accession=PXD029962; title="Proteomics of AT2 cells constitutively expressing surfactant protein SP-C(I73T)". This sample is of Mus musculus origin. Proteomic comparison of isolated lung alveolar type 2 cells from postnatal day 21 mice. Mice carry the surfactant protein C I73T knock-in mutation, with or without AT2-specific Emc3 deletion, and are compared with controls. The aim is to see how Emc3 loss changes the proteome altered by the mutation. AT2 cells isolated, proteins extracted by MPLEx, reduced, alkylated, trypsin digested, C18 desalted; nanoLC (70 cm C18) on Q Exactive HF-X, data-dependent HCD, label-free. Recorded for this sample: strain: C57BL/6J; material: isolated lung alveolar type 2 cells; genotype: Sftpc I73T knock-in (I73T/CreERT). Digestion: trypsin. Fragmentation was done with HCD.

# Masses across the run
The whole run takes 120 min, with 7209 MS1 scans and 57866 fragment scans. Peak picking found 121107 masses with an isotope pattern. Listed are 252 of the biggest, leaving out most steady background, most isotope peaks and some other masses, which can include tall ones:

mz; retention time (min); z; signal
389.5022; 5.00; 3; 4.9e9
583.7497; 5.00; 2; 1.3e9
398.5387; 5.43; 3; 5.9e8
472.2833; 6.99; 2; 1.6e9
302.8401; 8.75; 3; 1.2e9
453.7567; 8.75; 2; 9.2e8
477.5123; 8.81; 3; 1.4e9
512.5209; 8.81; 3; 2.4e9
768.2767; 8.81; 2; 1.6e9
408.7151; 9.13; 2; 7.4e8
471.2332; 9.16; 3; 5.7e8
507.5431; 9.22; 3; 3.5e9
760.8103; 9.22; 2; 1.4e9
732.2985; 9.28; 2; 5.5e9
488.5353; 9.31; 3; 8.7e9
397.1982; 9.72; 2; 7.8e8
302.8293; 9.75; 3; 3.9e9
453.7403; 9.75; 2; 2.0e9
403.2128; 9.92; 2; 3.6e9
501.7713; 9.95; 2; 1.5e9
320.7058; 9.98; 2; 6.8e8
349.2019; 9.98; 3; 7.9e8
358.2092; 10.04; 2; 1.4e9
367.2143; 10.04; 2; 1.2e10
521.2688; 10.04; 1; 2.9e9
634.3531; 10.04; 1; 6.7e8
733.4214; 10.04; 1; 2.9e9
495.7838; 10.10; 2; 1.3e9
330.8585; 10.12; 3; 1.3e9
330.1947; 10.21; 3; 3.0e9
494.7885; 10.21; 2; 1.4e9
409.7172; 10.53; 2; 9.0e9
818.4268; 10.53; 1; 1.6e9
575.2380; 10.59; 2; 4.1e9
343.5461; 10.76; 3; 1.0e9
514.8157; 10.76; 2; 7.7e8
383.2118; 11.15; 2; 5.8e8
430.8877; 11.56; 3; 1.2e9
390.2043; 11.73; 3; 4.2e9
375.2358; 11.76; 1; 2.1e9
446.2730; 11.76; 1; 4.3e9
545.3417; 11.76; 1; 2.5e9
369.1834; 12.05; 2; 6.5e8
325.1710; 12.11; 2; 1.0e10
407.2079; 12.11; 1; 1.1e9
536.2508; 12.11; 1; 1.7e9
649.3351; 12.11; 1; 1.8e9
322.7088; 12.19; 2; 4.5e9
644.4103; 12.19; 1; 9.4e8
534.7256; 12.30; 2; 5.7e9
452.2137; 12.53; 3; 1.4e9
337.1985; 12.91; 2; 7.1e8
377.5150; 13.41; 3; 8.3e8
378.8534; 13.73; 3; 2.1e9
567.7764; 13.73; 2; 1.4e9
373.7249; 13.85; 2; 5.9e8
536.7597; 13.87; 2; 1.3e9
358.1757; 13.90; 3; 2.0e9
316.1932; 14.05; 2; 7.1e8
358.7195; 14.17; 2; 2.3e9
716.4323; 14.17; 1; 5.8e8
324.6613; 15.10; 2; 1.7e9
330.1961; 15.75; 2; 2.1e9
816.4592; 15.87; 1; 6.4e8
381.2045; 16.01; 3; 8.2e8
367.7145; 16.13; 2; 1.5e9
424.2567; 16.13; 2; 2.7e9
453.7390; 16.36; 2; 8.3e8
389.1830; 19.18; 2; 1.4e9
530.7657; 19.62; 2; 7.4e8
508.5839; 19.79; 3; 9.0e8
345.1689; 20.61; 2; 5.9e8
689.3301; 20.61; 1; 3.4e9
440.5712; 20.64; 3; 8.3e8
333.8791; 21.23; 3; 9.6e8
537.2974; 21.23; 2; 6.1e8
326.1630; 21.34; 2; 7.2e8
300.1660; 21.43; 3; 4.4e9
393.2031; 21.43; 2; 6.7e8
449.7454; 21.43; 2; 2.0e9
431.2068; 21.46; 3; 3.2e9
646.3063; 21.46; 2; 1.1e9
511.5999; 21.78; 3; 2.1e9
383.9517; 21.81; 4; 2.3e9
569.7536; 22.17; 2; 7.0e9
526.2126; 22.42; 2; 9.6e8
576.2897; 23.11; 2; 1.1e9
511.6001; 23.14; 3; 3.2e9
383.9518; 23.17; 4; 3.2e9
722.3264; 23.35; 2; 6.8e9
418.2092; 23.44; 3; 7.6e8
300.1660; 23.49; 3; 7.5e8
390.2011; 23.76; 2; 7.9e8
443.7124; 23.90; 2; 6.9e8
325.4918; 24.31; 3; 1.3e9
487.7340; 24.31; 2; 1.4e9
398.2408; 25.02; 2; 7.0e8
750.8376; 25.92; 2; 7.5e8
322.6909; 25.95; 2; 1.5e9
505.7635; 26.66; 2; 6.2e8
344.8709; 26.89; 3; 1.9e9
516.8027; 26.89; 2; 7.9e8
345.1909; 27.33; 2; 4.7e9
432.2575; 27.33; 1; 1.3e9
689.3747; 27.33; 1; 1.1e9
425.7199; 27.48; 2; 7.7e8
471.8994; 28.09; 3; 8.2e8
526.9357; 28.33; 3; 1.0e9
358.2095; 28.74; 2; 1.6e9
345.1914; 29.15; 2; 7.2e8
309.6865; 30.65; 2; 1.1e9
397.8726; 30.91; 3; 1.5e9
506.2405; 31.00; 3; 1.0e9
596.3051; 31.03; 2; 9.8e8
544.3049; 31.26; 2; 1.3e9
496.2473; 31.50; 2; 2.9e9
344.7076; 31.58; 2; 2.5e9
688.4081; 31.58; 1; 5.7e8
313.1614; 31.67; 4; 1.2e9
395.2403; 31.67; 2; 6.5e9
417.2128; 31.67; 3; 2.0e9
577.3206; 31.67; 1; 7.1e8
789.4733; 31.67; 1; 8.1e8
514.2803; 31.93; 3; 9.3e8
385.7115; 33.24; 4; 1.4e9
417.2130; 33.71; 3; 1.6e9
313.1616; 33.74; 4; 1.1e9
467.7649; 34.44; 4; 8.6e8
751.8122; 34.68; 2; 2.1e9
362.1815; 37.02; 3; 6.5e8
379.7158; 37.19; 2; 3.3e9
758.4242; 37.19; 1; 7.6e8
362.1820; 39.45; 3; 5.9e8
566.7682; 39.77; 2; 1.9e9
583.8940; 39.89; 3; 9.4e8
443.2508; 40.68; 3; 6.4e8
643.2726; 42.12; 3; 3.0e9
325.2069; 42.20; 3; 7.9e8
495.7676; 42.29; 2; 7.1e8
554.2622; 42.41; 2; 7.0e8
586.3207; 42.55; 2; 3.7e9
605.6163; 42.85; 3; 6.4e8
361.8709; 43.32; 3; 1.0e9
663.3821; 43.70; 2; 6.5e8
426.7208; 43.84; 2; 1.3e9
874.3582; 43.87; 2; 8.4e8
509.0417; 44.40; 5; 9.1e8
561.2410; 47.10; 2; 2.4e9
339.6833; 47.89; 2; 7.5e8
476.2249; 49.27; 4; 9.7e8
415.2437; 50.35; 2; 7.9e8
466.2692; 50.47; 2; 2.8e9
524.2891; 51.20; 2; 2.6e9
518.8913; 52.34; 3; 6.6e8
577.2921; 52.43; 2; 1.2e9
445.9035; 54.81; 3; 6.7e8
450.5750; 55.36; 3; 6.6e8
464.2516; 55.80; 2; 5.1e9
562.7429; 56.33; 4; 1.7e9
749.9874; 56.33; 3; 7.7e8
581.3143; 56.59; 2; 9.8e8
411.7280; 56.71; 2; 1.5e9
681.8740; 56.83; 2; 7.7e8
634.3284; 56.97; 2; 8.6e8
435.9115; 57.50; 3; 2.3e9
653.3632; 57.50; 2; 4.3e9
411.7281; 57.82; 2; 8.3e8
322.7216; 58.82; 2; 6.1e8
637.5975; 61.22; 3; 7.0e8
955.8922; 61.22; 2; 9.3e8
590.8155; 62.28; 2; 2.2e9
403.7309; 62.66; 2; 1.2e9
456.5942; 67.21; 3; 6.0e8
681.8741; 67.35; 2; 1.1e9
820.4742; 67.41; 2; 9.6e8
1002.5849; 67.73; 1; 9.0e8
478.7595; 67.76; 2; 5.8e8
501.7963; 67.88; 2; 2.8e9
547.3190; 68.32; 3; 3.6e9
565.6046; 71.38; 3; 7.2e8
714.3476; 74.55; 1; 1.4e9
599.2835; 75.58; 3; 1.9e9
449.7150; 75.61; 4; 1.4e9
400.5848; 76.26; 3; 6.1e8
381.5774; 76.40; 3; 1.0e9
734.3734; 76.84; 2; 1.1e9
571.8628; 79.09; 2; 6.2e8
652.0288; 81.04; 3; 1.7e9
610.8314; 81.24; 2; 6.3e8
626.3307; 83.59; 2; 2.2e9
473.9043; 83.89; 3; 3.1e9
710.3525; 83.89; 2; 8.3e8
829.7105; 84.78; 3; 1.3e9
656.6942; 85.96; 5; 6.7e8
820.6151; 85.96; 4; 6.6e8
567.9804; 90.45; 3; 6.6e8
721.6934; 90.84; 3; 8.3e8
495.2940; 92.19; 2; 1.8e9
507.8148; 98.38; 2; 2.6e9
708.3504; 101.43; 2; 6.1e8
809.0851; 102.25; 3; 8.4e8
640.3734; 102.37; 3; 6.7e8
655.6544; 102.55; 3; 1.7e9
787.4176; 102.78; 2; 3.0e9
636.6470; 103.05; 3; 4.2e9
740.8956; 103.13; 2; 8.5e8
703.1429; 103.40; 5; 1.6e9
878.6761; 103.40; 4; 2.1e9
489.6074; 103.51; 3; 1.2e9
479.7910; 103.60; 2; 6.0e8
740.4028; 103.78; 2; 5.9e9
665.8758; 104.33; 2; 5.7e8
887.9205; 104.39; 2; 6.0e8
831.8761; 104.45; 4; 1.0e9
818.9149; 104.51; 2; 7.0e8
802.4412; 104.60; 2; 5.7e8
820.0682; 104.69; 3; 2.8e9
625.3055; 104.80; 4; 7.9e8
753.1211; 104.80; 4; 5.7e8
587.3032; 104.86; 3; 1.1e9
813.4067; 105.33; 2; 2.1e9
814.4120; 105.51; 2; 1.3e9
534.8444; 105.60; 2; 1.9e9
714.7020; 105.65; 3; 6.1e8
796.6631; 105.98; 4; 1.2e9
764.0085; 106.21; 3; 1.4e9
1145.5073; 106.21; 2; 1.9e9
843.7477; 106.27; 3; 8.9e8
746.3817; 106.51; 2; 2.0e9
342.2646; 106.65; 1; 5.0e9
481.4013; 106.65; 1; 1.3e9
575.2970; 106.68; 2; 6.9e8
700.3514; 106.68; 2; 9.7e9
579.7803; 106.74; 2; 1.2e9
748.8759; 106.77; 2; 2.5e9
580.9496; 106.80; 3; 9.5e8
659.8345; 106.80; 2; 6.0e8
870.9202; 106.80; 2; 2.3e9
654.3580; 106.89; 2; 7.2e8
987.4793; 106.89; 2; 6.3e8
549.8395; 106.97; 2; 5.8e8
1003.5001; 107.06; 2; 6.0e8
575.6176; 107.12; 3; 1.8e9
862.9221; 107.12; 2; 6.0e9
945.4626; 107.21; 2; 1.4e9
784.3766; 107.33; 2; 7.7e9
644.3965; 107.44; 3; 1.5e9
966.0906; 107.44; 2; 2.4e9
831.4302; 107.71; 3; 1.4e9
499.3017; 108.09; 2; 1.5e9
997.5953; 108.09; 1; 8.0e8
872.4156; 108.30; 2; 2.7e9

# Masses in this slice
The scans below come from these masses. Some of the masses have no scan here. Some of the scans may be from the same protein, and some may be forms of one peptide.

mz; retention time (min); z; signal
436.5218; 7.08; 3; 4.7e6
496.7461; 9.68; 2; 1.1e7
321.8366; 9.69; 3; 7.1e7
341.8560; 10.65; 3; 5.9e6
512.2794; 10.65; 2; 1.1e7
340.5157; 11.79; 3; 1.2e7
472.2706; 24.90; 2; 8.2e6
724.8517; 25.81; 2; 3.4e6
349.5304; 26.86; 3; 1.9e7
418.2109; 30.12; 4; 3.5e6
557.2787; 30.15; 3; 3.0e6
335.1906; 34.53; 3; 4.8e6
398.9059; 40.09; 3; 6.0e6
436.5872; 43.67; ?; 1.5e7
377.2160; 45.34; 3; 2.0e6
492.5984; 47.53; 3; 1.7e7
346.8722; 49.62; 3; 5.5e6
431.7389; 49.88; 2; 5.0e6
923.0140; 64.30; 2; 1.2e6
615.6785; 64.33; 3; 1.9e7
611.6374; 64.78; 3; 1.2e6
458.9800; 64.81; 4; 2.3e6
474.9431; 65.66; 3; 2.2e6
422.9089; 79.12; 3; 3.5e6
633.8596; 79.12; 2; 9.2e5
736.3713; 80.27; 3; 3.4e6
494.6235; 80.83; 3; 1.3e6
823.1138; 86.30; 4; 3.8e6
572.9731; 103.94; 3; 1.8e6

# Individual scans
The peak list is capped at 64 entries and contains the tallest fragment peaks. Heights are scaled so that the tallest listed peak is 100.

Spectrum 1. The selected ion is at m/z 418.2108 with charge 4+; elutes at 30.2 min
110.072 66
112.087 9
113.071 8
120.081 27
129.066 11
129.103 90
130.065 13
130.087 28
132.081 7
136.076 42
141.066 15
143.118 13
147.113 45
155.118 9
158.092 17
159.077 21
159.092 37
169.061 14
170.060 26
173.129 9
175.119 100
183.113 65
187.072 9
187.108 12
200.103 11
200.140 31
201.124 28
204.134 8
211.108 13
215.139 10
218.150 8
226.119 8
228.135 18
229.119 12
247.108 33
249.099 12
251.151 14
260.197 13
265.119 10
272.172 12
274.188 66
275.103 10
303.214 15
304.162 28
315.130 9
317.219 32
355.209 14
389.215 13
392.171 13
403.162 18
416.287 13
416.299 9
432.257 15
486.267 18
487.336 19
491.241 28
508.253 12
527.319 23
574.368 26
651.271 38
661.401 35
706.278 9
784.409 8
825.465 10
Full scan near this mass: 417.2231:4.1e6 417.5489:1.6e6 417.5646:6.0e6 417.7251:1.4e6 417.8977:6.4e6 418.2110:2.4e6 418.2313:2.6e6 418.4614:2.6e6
Ions assigned: 175.119 [y1], 303.214 [y2], 416.299 [y3], 487.336 [y4], 574.368 [y5], 661.401 [y6], 187.072 [b2], 158.092 [y1-NH3], 200.140 [y3-NH3++], 169.061 [b2-H2O], 159.077 [a2], 315.130 [int(GEQ)], 110.072 [Imm-H], 112.087 [Imm-R-NH3]
Ranked matches:
- EGEQHVDDVSSALKR | 99%

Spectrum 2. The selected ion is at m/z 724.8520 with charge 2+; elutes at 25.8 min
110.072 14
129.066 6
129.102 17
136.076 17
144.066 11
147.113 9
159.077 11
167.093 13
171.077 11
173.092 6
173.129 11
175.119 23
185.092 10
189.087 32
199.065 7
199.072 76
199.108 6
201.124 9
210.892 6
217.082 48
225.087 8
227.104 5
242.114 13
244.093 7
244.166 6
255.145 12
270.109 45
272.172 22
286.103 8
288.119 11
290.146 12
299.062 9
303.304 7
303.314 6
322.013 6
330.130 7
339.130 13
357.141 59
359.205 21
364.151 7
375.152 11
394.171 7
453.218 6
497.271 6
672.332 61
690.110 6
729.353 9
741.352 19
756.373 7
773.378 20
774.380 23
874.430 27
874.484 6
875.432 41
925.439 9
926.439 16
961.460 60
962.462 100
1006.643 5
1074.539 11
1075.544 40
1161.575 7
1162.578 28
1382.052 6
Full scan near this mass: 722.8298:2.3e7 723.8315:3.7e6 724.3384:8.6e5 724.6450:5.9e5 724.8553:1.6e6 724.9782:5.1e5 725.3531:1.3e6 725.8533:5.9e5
Ions assigned: 175.119 [y1], 272.172 [y2], 359.205 [y3], 672.332 [y6], 773.378 [y7], 1074.539 [y10], 1161.575 [y11], 217.082 [b2], 288.119 [b3], 375.152 [b4], 255.145 [y2-NH3], 199.072 [b2-H2O], 270.109 [b3-H2O], 357.141 [b4-H2O], 189.087 [a2], 159.077 [int(AS)], 173.092 [int(TA)], 173.129 [int(SL-CO)], 185.092 [int(PS)], 199.108 [int(TP)], 201.124 [int(SL)]
Ranked matches:
- DTASLSTTPSESPR | 99%

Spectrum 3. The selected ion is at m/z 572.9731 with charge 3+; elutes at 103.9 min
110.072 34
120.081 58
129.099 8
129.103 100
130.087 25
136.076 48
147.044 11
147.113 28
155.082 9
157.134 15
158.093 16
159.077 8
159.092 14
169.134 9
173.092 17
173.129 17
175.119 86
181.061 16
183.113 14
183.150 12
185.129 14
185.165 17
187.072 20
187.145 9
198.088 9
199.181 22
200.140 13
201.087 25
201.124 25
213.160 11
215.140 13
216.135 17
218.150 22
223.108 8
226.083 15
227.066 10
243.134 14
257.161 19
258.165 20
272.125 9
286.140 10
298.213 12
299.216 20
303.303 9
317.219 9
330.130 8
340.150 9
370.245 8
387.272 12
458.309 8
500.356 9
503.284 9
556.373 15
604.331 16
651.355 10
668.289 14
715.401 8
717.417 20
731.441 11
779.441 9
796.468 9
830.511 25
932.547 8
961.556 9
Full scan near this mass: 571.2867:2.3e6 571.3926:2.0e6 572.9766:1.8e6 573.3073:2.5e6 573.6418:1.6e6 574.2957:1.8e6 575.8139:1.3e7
Ions assigned: 147.113 [y1], 218.150 [y2], 317.219 [y3], 503.284 [y5], 604.331 [y6], 717.417 [y7], 932.547 [y9], 129.103 [y1-H2O], 130.087 [y1-NH3], 200.140 [y2-H2O], 201.124 [y2-NH3], 226.083 [b2-H2O], 227.066 [b2-NH3], 340.150 [b3-NH3], 668.289 [b6-H2O]
Ranked matches:
- QDLEAEVSKLTGEVAK | 90%

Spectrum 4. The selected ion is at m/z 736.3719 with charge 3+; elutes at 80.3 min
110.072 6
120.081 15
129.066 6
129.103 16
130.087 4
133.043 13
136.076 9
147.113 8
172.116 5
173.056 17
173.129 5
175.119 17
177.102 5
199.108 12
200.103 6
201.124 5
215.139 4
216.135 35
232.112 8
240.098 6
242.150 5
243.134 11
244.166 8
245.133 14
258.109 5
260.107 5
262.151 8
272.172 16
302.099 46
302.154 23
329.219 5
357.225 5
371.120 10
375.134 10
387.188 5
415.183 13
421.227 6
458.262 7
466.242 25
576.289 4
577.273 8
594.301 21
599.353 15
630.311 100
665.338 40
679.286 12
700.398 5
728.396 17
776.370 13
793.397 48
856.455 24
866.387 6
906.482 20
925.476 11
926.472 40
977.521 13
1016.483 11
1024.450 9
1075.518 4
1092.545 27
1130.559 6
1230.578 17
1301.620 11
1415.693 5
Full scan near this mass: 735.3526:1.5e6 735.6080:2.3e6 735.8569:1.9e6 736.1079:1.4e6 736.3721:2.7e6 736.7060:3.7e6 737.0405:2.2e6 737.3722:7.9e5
Ions assigned: 175.119 [y1], 262.151 [y2], 466.242 [y4], 594.301 [y5], 665.338 [y6], 793.397 [y7], 906.482 [y8], 977.521 [y9], 1092.545 [y10], 201.124 [b2], 357.225 [b3], 599.353 [b5], 728.396 [b6], 856.455 [b7], 1016.483 [b8], 1230.578 [b10], 1301.620 [b11], 576.289 [y5-H2O], 577.273 [y5-NH3], 776.370 [y7-NH3], 1075.518 [y10-NH3], 173.129 [a2], 700.398 [a6], 200.103 [int(QA)], 215.139 [int(LE-CO)], 232.112 [int(C[+57.0215]V-CO)], 240.098 [int(EQ-H2O)], 242.150 [int(LQ)], 243.134 [int(LE)], 258.109 [int(EQ)], 260.107 [int(C[+57.0215]V)], 375.134 [int(C[+57.0215]VD)], 120.081 [Imm-F], 133.043 [Imm-C(cam)]
Ranked matches:
- LSRLEEQC[+57.0215]VDALQAQGFSR | 99%

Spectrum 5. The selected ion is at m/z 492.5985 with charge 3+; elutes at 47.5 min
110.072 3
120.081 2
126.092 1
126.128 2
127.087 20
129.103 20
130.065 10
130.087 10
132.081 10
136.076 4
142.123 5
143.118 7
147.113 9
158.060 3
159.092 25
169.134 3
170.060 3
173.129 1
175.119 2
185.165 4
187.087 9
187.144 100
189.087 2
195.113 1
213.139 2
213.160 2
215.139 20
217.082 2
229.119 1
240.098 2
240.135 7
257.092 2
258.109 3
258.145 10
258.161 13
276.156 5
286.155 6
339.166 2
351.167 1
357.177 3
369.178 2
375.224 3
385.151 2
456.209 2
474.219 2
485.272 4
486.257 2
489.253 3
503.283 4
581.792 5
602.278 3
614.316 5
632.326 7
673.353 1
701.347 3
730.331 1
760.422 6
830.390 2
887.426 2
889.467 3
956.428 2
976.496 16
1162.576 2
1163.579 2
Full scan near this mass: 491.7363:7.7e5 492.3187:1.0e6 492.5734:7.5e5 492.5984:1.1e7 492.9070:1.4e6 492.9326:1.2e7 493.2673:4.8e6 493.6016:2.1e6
Ions assigned: 147.113 [y1], 276.156 [y2], 375.224 [y3], 503.283 [y4], 632.326 [y5], 760.422 [y6], 889.467 [y7], 976.496 [y8], 1162.576 [y9], 581.792 [y9++], 215.139 [b2], 129.103 [y1-H2O], 130.087 [y1-NH3], 258.145 [y2-H2O], 485.272 [y4-H2O], 486.257 [y4-NH3], 614.316 [y5-H2O], 187.144 [a2], 185.165 [int(LV-CO)], 189.087 [int(SE-CO)], 213.160 [int(LV)], 217.082 [int(SE)], 229.119 [int(VE)], 240.098 [int(EQ-H2O)], 258.109 [int(EQ)], 258.161 [int(VW-CO)], 286.155 [int(VW)], 339.166 [int(EQV-H2O)], 357.177 [int(EQV)], 474.219 [int(SEKE)], 159.092 [Imm-W], 1163.579 [y9 iso1]
Ranked matches:
- TLVWSEKEQVEK | 99%

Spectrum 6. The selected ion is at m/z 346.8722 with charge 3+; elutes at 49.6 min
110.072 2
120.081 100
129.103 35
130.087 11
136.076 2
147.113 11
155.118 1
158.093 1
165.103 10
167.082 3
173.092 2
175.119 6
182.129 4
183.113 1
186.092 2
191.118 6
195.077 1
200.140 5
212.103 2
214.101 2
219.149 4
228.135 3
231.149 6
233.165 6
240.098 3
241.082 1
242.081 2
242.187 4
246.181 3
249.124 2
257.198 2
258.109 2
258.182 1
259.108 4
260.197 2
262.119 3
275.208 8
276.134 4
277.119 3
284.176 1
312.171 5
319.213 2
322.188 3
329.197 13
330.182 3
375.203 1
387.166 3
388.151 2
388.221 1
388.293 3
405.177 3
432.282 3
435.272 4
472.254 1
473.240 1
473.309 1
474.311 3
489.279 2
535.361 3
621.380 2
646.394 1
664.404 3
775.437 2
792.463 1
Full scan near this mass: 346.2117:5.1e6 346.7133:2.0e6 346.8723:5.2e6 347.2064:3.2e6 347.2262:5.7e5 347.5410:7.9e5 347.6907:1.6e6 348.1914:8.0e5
Ions assigned: 147.113 [y1], 275.208 [y2], 388.293 [y3], 535.361 [y4], 664.404 [y5], 792.463 [y6], 375.203 [b3], 129.103 [y1-H2O], 130.087 [y1-NH3], 257.198 [y2-H2O], 258.182 [y2-NH3], 646.394 [y5-H2O], 775.437 [y6-NH3], 388.221 [y6-NH3++], 219.149 [a2], 240.098 [int(QE-H2O)], 242.187 [int(IK)], 249.124 [int(EF-CO)], 258.109 [int(QE)], 259.108 [int(EF-H2O)], 276.134 [int(FQ)], 277.119 [int(EF)], 387.166 [int(FQE-H2O)], 405.177 [int(FQE)], 120.081 [Imm-F]
Ranked matches:
- VFQEFIKK | 99%

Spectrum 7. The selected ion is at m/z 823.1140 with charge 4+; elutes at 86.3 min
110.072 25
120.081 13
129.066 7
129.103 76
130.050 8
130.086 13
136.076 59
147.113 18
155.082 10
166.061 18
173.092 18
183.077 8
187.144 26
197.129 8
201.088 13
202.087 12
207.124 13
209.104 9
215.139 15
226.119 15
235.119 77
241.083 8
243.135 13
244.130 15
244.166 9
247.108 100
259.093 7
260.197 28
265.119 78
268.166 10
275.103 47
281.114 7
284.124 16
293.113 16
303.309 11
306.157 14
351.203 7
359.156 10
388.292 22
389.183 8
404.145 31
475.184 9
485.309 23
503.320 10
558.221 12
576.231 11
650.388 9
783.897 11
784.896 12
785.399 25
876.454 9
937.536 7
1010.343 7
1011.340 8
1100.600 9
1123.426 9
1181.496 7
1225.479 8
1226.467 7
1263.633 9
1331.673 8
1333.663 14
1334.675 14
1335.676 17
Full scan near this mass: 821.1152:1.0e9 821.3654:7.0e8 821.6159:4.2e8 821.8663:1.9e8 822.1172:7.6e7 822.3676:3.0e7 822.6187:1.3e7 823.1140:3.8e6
Ions assigned: no ion series assigned
Ranked matches: no confident match

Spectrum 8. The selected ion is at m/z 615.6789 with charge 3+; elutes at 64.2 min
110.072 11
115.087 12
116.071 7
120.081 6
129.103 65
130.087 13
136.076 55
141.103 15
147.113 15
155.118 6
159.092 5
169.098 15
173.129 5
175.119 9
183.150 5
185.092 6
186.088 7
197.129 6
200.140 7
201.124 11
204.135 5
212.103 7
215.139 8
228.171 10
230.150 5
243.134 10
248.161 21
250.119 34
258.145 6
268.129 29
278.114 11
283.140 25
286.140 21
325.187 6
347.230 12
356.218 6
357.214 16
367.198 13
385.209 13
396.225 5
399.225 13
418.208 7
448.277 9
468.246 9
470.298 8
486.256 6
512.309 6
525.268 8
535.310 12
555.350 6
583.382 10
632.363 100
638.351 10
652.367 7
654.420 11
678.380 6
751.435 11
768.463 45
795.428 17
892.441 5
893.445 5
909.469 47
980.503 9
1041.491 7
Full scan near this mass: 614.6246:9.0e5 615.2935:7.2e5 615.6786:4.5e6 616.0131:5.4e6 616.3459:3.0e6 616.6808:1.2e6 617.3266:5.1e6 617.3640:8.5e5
Ions assigned: 147.113 [y1], 248.161 [y2], 347.230 [y3], 448.277 [y4], 535.310 [y5], 632.363 [y6], 795.428 [y7], 909.469 [y8], 980.503 [y9], 228.171 [b2], 357.214 [b3], 470.298 [b4], 583.382 [b5], 654.420 [b6], 768.463 [b7], 129.103 [y1-H2O], 130.087 [y1-NH3], 230.150 [y2-H2O], 116.071 [y2-NH3++], 892.441 [y8-NH3], 751.435 [b7-NH3], 141.103 [int(PA-CO)], 169.098 [int(PA)], 173.129 [int(TV-CO)], 185.092 [int(PS)], 186.088 [int(AN)], 201.124 [int(TV)], 212.103 [int(NP)], 215.139 [int(EL-CO)], 243.134 [int(EL)], 250.119 [int(NY-CO)], 258.145 [int(KE)], 268.129 [int(PST-H2O)], 278.114 [int(NY)], 283.140 [int(ANP)], 286.140 [int(PST)], 356.218 [int(ELL)], 385.209 [int(PSTV)], 396.225 [int(LANP)], 486.256 [int(PSTVT)], 136.076 [Imm-Y], 893.445 [y8-NH3 iso1]
Ranked matches:
- VKELLANPANYPSTVTK | 99%

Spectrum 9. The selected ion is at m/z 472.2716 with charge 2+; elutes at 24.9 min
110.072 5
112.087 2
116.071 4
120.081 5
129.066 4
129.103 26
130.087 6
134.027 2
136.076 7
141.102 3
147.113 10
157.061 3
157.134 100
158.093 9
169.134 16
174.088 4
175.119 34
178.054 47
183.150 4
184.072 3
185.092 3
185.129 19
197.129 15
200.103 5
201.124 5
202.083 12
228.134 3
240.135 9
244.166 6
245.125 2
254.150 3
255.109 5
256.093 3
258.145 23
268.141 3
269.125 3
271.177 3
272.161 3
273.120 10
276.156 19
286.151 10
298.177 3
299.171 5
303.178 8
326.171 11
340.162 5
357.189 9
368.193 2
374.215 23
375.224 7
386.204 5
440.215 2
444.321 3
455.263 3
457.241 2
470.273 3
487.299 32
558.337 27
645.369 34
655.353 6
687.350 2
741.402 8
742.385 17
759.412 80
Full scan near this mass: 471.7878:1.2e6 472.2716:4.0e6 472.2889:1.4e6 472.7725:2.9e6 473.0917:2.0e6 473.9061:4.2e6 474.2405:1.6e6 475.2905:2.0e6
Ions assigned: 175.119 [y1], 303.178 [y2], 374.215 [y3], 487.299 [y4], 558.337 [y5], 645.369 [y6], 759.412 [y7], 185.129 [b2], 299.171 [b3], 386.204 [b4], 457.241 [b5], 158.093 [y1-NH3], 286.151 [y2-NH3], 357.189 [y3-NH3], 470.273 [y4-NH3], 741.402 [y7-H2O], 742.385 [y7-NH3], 368.193 [b4-H2O], 440.215 [b5-NH3], 157.134 [a2], 271.177 [a3], 174.088 [int(NS-CO)], 184.072 [int(NS-H2O)], 200.103 [int(AQ)], 202.083 [int(NS)], 228.134 [int(IN)], 254.150 [int(SAL-H2O)], 255.109 [int(NSA-H2O)], 272.161 [int(SAL)], 273.120 [int(NSA)], 112.087 [Imm-R-NH3]
Ranked matches:
- AINSALAQR | 99%

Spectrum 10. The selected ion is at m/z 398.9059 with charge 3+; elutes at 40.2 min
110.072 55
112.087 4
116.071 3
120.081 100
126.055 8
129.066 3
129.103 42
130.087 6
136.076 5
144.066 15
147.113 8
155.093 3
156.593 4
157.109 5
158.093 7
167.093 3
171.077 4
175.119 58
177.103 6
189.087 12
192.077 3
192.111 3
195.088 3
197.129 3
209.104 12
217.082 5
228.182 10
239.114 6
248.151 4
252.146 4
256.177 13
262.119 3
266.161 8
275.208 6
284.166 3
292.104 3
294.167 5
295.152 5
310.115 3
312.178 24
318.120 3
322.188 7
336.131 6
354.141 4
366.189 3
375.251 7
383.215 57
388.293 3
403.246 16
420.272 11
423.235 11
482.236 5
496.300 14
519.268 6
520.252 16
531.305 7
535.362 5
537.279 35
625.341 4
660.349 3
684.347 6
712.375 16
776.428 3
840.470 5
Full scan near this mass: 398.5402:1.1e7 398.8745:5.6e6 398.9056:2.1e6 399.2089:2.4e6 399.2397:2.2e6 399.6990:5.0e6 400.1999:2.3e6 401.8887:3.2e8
Against scan 6, the neutral mass is about 156.10 Da heavier. Recurring here: that scan's y1, y2, y3 and y4. Moved by the same mass: scan 6's b3 to 531.305 (b4 here).
Ions assigned: 147.113 [y1], 275.208 [y2], 388.293 [y3], 535.362 [y4], 256.177 [b2], 403.246 [b3], 531.305 [b4], 660.349 [b5], 129.103 [y1-H2O], 130.087 [y1-NH3], 120.081 [b2-NH3++], 228.182 [a2], 375.251 [a3], 112.087 [Imm-R-NH3]
Ranked matches:
- RVFQEFIKK | 99%
Likely also present: DTHKSEIAHR (3+), giving 175.119 [y1], 217.082 [b2], 312.178 [y2], 354.141 [b3], 383.215 [y3], 482.236 [b4], 496.300 [y4], 625.341 [y5], 712.375 [y6], 840.470 [y7]

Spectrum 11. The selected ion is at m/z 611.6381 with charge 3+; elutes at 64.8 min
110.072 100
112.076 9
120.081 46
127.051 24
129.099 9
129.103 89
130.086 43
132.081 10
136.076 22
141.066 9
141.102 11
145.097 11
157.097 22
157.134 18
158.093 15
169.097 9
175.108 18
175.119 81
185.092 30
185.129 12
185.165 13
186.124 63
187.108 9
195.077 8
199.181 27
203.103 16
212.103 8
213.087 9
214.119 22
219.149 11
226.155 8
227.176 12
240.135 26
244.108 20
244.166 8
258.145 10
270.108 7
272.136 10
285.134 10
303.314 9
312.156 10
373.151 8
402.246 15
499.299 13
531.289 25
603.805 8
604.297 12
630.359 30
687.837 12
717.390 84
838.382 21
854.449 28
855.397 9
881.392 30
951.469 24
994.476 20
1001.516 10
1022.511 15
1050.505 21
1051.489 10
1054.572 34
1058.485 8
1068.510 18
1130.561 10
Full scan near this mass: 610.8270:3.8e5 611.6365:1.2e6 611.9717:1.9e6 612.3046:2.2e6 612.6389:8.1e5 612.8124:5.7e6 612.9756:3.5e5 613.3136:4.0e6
Ions assigned: 175.119 [y1], 402.246 [y3], 531.289 [y4], 630.359 [y5], 717.390 [y6], 854.449 [y7], 1001.516 [y8], 1130.561 [y9], 203.103 [b2], 158.093 [y1-NH3], 272.136 [y2-NH3], 185.092 [b2-H2O], 175.108 [a2], 373.151 [int(GWE)], 110.072 [Imm-H], 120.081 [Imm-F]
Ranked matches:
- TTEKGWEFHSVELNR | 99%

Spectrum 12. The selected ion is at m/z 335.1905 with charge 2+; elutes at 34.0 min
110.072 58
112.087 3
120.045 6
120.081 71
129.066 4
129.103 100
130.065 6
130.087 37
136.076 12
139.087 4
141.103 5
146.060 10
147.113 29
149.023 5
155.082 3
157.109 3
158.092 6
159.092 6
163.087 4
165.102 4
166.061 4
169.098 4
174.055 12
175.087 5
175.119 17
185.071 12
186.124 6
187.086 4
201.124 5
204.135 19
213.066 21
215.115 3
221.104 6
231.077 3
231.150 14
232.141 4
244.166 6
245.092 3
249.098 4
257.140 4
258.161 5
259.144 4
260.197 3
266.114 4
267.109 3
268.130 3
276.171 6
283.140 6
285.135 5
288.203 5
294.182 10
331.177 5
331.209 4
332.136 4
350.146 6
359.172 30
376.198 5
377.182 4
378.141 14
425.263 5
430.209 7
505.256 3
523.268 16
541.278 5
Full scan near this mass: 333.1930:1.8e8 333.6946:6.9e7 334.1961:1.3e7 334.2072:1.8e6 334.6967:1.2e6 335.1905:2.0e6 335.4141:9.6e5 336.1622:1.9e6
Ions assigned: no ion series assigned
Ranked matches: unknown

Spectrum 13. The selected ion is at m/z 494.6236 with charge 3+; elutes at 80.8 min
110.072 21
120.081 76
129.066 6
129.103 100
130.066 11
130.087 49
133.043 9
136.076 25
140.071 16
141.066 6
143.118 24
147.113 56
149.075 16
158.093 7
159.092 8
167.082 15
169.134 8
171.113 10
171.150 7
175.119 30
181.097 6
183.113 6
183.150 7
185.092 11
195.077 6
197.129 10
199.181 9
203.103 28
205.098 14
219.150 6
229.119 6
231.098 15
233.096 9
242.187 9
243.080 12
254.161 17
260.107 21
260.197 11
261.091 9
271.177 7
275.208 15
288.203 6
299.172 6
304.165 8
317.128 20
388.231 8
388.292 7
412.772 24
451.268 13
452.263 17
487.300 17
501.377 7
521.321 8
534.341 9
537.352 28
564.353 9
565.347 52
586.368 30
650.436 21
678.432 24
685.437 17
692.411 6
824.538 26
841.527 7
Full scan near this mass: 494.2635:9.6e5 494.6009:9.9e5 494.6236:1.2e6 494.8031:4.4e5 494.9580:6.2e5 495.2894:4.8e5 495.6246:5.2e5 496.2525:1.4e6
Ions assigned: 147.113 [y1], 260.197 [y2], 824.538 [y7], 412.772 [y7++], 260.107 [b2], 317.128 [b3], 129.103 [y1-H2O], 130.087 [y1-NH3], 242.187 [y2-H2O], 243.080 [b2-NH3]
Ranked matches:
- MQGILDPRPTIIK | 85%
Likely also present: FGVVVVGVGR (2+), giving 175.119 [y1], 205.098 [b2], 304.165 [b3], 388.231 [y4], 487.300 [y5], 586.368 [y6], 685.437 [y7], 841.527 [y9]

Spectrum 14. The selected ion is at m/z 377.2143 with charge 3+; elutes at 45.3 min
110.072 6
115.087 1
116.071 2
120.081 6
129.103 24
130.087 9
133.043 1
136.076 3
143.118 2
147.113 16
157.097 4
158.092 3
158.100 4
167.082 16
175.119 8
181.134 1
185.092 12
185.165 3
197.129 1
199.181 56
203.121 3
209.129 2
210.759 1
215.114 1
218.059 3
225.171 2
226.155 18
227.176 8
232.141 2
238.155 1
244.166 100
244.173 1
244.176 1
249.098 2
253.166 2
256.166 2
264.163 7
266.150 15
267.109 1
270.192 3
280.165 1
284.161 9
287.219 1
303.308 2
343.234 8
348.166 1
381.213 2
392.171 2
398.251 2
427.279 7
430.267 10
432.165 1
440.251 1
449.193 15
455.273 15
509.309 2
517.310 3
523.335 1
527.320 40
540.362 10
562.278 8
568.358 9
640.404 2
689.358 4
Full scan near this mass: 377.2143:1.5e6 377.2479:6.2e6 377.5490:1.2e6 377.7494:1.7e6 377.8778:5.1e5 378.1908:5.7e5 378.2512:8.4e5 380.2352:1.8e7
Ions assigned: 175.119 [y1], 232.141 [y2], 392.171 [y3], 449.193 [y4], 562.278 [y5], 270.192 [b2], 398.251 [b3], 455.273 [b4], 568.358 [b5], 158.092 [y1-NH3], 215.114 [y2-NH3], 432.165 [y4-NH3], 253.166 [b2-NH3], 427.279 [a4], 540.362 [a5], 133.043 [Imm-C(cam)]
Ranked matches:
- RLQGLLGC[+57.0215]GR | 90%

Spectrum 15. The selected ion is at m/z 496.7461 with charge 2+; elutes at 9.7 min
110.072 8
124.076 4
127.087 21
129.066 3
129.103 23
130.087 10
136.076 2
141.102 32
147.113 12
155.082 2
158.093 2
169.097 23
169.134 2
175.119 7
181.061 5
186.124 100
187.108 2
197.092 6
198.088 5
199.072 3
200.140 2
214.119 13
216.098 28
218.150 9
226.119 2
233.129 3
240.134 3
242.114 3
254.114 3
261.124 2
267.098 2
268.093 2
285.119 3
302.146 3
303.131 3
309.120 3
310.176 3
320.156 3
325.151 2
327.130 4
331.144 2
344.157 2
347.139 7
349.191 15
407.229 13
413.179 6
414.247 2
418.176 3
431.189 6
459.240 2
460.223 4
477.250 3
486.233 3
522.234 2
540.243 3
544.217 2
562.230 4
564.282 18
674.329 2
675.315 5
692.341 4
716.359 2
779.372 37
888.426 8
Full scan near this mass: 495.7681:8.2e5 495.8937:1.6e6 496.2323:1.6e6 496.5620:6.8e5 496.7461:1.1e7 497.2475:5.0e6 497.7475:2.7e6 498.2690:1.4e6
Ions assigned: 147.113 [y1], 218.150 [y2], 349.191 [y3], 477.250 [y4], 564.282 [y5], 692.341 [y6], 779.372 [y7], 214.119 [b2], 129.103 [y1-H2O], 130.087 [y1-NH3], 200.140 [y2-H2O], 459.240 [y4-H2O], 460.223 [y4-NH3], 674.329 [y6-H2O], 675.315 [y6-NH3], 197.092 [b2-NH3], 186.124 [a2], 169.097 [int(VS-H2O)], 187.108 [int(VS)], 198.088 [int(SQ-H2O)], 216.098 [int(SQ)], 285.119 [int(SQS-H2O)], 303.131 [int(SQS)], 331.144 [int(QMA)], 344.157 [int(QSQ)], 347.139 [int(SQM)], 418.176 [int(SQMA)], 431.189 [int(SQSQ)]
Ranked matches:
- NVSQSQMAK | 99%

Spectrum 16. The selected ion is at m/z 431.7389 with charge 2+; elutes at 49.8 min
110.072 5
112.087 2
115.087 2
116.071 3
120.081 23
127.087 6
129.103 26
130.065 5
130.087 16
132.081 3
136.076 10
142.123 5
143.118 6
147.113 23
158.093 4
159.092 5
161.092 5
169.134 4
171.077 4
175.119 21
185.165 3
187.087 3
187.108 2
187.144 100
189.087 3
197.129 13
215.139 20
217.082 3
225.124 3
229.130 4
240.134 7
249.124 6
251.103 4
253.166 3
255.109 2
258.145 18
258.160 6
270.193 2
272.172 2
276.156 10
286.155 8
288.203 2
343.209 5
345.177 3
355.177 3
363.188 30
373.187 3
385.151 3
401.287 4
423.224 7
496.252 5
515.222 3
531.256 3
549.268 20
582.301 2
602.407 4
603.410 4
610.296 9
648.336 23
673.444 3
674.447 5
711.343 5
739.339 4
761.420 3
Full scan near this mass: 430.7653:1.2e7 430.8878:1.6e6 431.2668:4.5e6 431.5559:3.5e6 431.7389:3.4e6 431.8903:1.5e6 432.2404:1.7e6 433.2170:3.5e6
Against scan 5, the neutral mass is about 613.31 Da lighter. Shared peaks include scan 5's b2, y1 and y2. Moved by the same mass: that scan's y8 to 363.188 (y3 here), y9 to 549.268 (y4 here).
Ions assigned: 147.113 [y1], 276.156 [y2], 363.188 [y3], 549.268 [y4], 648.336 [y5], 761.420 [y6], 215.139 [b2], 129.103 [y1-H2O], 130.087 [y1-NH3], 258.145 [y2-H2O], 345.177 [y3-H2O], 531.256 [y4-H2O], 197.129 [b2-H2O], 187.144 [a2], 423.224 [precursor-NH3++], 189.087 [int(SE-CO)], 217.082 [int(SE)], 258.160 [int(VW-CO)], 286.155 [int(VW)], 355.177 [int(VWS-H2O)], 373.187 [int(VWS)], 159.092 [Imm-W]
Ranked matches:
- TLVWSEK | 99%

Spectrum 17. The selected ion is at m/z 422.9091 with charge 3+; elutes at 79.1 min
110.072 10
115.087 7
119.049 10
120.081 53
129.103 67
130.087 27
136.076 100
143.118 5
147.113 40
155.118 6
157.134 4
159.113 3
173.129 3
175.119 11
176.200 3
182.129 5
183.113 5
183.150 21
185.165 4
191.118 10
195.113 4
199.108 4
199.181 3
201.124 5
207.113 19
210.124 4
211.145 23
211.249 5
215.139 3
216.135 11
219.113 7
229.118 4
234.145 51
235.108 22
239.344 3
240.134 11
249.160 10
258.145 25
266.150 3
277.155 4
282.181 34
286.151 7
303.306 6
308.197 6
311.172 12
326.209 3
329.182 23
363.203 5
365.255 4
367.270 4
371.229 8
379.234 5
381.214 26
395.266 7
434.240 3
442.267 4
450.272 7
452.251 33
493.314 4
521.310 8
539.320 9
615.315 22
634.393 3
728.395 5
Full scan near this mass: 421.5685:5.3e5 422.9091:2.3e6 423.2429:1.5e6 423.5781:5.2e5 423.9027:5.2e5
Ions assigned: 147.113 [y1], 234.145 [y2], 381.214 [y3], 452.251 [y4], 615.315 [y5], 728.395 [y6], 258.145 [b2], 539.320 [b5], 129.103 [y1-H2O], 130.087 [y1-NH3], 216.135 [y2-H2O], 363.203 [y3-H2O], 434.240 [y4-H2O], 240.134 [b2-H2O], 450.272 [b4-H2O], 521.310 [b5-H2O], 634.393 [b6-H2O], 183.150 [int(PL-CO)], 191.118 [int(AF-CO)], 207.113 [int(YA-CO)], 211.145 [int(PL)], 219.113 [int(AF)], 235.108 [int(YA)], 249.160 [int(LY-CO)], 277.155 [int(LY)], 282.181 [int(PLA)], 395.266 [int(PLAL)], 120.081 [Imm-F], 136.076 [Imm-Y]
Ranked matches:
- EKPLALYAFSK | 99%

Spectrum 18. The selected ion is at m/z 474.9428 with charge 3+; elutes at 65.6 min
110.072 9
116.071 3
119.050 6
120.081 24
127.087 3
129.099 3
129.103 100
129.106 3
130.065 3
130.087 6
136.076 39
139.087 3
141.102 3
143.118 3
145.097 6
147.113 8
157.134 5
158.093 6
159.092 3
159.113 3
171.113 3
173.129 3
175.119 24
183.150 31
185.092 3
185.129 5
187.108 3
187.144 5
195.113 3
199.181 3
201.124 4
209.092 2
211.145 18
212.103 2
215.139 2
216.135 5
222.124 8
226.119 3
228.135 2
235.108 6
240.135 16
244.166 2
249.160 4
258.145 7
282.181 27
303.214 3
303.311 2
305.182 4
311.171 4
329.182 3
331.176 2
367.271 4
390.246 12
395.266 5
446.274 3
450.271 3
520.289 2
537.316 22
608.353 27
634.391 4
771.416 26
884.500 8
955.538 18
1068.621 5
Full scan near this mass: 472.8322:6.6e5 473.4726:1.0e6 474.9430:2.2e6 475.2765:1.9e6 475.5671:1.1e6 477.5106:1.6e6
Relative to scan 17, this peptide measures about 156.10 Da heavier. The peaks in common include scan 17's b2. Shifted by that mass: that scan's y1 to 303.214 (y2 here), y2 to 390.246 (y3 here), y3 to 537.316 (y4 here), y4 to 608.353 (y5 here), y5 to 771.416 (y6 here).
Ions assigned: 175.119 [y1], 303.214 [y2], 390.246 [y3], 537.316 [y4], 608.353 [y5], 771.416 [y6], 884.500 [y7], 955.538 [y8], 1068.621 [y9], 258.145 [b2], 158.093 [y1-NH3], 520.289 [y4-NH3], 240.135 [b2-H2O], 450.271 [b4-H2O], 634.391 [b6-H2O], 157.134 [int(LA-CO)], 183.150 [int(PL-CO)], 185.129 [int(LA)], 211.145 [int(PL)], 216.135 [int(SK)], 235.108 [int(YA)], 282.181 [int(PLA)], 395.266 [int(PLAL)], 120.081 [Imm-F], 136.076 [Imm-Y]
Ranked matches:
- EKPLALYAFSKR | 99%

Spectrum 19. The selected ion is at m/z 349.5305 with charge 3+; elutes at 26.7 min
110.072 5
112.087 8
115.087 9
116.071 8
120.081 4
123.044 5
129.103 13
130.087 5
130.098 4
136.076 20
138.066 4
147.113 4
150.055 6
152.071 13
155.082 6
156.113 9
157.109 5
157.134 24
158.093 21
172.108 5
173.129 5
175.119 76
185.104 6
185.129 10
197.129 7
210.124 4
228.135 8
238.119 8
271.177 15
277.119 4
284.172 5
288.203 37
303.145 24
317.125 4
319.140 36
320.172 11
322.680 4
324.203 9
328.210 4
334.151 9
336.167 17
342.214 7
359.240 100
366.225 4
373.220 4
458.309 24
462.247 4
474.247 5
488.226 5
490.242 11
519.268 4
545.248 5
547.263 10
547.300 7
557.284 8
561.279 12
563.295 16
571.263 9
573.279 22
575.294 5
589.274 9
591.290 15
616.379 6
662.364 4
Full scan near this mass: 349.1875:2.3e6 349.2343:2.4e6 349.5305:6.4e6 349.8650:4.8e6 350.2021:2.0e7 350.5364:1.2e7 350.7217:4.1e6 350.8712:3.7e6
Ions assigned: 175.119 [y1], 288.203 [y2], 458.309 [y4], 616.379 [y6], 373.220 [y7++], 474.247 [y9++], 488.226 [b5], 589.274 [b6], 157.109 [y1-H2O], 158.093 [y1-NH3], 271.177 [y2-NH3], 571.263 [b6-H2O], 112.087 [Imm-R-NH3]
Ranked matches:
- VMAEGTAVLR | 80%
- VMAEGTVALR | 10%
The order of two neighbouring residues is in doubt.

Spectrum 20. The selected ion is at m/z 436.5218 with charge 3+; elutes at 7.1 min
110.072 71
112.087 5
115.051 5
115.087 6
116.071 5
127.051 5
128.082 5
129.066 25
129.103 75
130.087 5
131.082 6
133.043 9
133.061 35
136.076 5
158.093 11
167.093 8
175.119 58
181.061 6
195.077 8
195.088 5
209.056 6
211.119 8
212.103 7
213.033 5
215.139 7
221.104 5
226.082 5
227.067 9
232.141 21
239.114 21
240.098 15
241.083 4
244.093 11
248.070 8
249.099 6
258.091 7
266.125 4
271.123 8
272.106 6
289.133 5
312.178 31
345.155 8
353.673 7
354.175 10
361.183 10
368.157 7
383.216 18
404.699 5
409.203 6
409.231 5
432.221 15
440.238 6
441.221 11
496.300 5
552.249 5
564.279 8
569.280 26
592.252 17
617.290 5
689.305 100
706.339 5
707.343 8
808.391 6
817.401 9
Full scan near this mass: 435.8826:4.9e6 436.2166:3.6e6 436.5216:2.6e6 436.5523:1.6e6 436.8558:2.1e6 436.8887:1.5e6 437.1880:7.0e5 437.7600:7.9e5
Ions assigned: 175.119 [y1], 232.141 [y2], 361.183 [y3], 432.221 [y4], 592.252 [y5], 689.305 [y6], 345.155 [y6++], 817.401 [y7], 409.203 [y7++], 244.093 [b2], 158.093 [y1-NH3], 226.082 [b2-H2O], 227.067 [b2-NH3], 112.087 [Imm-R-NH3], 133.043 [Imm-C(cam)]
Ranked matches:
- DQSC[+57.0215]KPC[+57.0215]AEGR | 99%

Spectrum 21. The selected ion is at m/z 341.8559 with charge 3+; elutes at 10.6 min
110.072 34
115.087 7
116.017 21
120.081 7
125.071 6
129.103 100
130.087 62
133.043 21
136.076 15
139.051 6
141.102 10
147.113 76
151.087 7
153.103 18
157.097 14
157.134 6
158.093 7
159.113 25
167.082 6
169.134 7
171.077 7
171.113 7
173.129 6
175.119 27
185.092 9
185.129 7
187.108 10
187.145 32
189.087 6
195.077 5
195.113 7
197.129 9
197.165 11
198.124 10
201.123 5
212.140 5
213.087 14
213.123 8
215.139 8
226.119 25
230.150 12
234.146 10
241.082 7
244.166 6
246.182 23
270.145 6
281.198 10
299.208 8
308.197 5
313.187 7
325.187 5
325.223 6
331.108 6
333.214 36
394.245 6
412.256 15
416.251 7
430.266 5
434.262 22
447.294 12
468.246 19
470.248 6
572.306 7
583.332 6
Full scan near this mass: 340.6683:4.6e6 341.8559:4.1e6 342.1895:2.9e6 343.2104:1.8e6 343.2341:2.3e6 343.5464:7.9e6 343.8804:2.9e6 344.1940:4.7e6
Ions assigned: 147.113 [y1], 246.182 [y2], 333.214 [y3], 434.262 [y4], 230.150 [b2], 430.266 [b4], 129.103 [y1-H2O], 130.087 [y1-NH3], 416.251 [y4-H2O], 212.140 [b2-H2O], 213.123 [b2-NH3], 325.223 [b3-H2O], 412.256 [b4-H2O], 133.043 [Imm-C(cam)]
Ranked matches:
- KTLSC[+57.0215]TSVK | 99%

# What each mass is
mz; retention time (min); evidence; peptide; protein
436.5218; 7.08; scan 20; DQSC[+57.0215]KPC[+57.0215]AEGR; Elapor1
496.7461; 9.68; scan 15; NVSQSQMAK; Srp54
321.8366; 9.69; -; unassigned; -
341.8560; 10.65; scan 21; KTLSC[+57.0215]TSVK; Retnla
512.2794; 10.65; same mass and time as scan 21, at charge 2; KTLSC[+57.0215]TSVK; Retnla
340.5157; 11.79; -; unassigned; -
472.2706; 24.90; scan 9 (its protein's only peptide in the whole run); AINSALAQR; Gtf2a2 (rests on one peptide)
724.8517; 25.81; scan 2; DTASLSTTPSESPR; Gphn
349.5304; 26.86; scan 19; VMAEGTAVLR (uncertain); Mob4, if the peptide is right
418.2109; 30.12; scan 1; EGEQHVDDVSSALKR; Arap1
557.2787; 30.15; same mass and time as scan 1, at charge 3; EGEQHVDDVSSALKR; Arap1
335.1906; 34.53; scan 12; unassigned; -
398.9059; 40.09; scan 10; RVFQEFIKK; Anxa6
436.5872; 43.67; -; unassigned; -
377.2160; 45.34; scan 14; RLQGLLGC[+57.0215]GR; Aldh3b1 (or a close relative)
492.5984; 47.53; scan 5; TLVWSEKEQVEK; Lta4h
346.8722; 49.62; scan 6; VFQEFIKK; Anxa6
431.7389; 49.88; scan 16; TLVWSEK; Lta4h
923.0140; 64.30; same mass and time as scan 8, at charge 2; VKELLANPANYPSTVTK; Retnla
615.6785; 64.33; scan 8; VKELLANPANYPSTVTK; Retnla
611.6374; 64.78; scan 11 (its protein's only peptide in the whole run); TTEKGWEFHSVELNR; Elapor1 (rests on one peptide)
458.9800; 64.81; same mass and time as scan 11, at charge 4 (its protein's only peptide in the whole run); TTEKGWEFHSVELNR; Elapor1 (rests on one peptide)
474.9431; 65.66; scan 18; EKPLALYAFSKR; Aldh3b1
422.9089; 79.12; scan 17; EKPLALYAFSK; Aldh3b1
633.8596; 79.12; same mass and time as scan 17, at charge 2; EKPLALYAFSK; Aldh3b1
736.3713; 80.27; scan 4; LSRLEEQC[+57.0215]VDALQAQGFSR; Oplah
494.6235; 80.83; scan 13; MQGILDPRPTIIK; Gphn
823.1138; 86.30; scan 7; unassigned; -
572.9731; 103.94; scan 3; QDLEAEVSKLTGEVAK; Diaph1

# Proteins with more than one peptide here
- Scans 2 and 13: 2 peptides of Gephyrin (Gphn, Q8BUV3). These scans cover residues 259-272 and 679-691 of its 769 residues.
- Scans 5 and 16: 2 peptides of Leukotriene A-4 hydrolase (Lta4h, P24527). These scans cover residues 219-230 of its 611 residues.
- Scans 6 and 10: 2 peptides of Annexin A6 (Anxa6, P14824). These scans cover residues 561-569 of its 673 residues.
- Scans 8 and 21: 2 peptides of Resistin-like alpha (Retnla, Q9EP95). These scans cover residues 35-59 of its 111 residues.
- Scans 14, 17 and 18: 3 peptides of Aldehyde dehydrogenase family 3 member B1 (Aldh3b1, Q80VQ0). These scans cover residues 293-302 and 359-370 of its 468 residues. 1 of the peptides could also come from a close relative.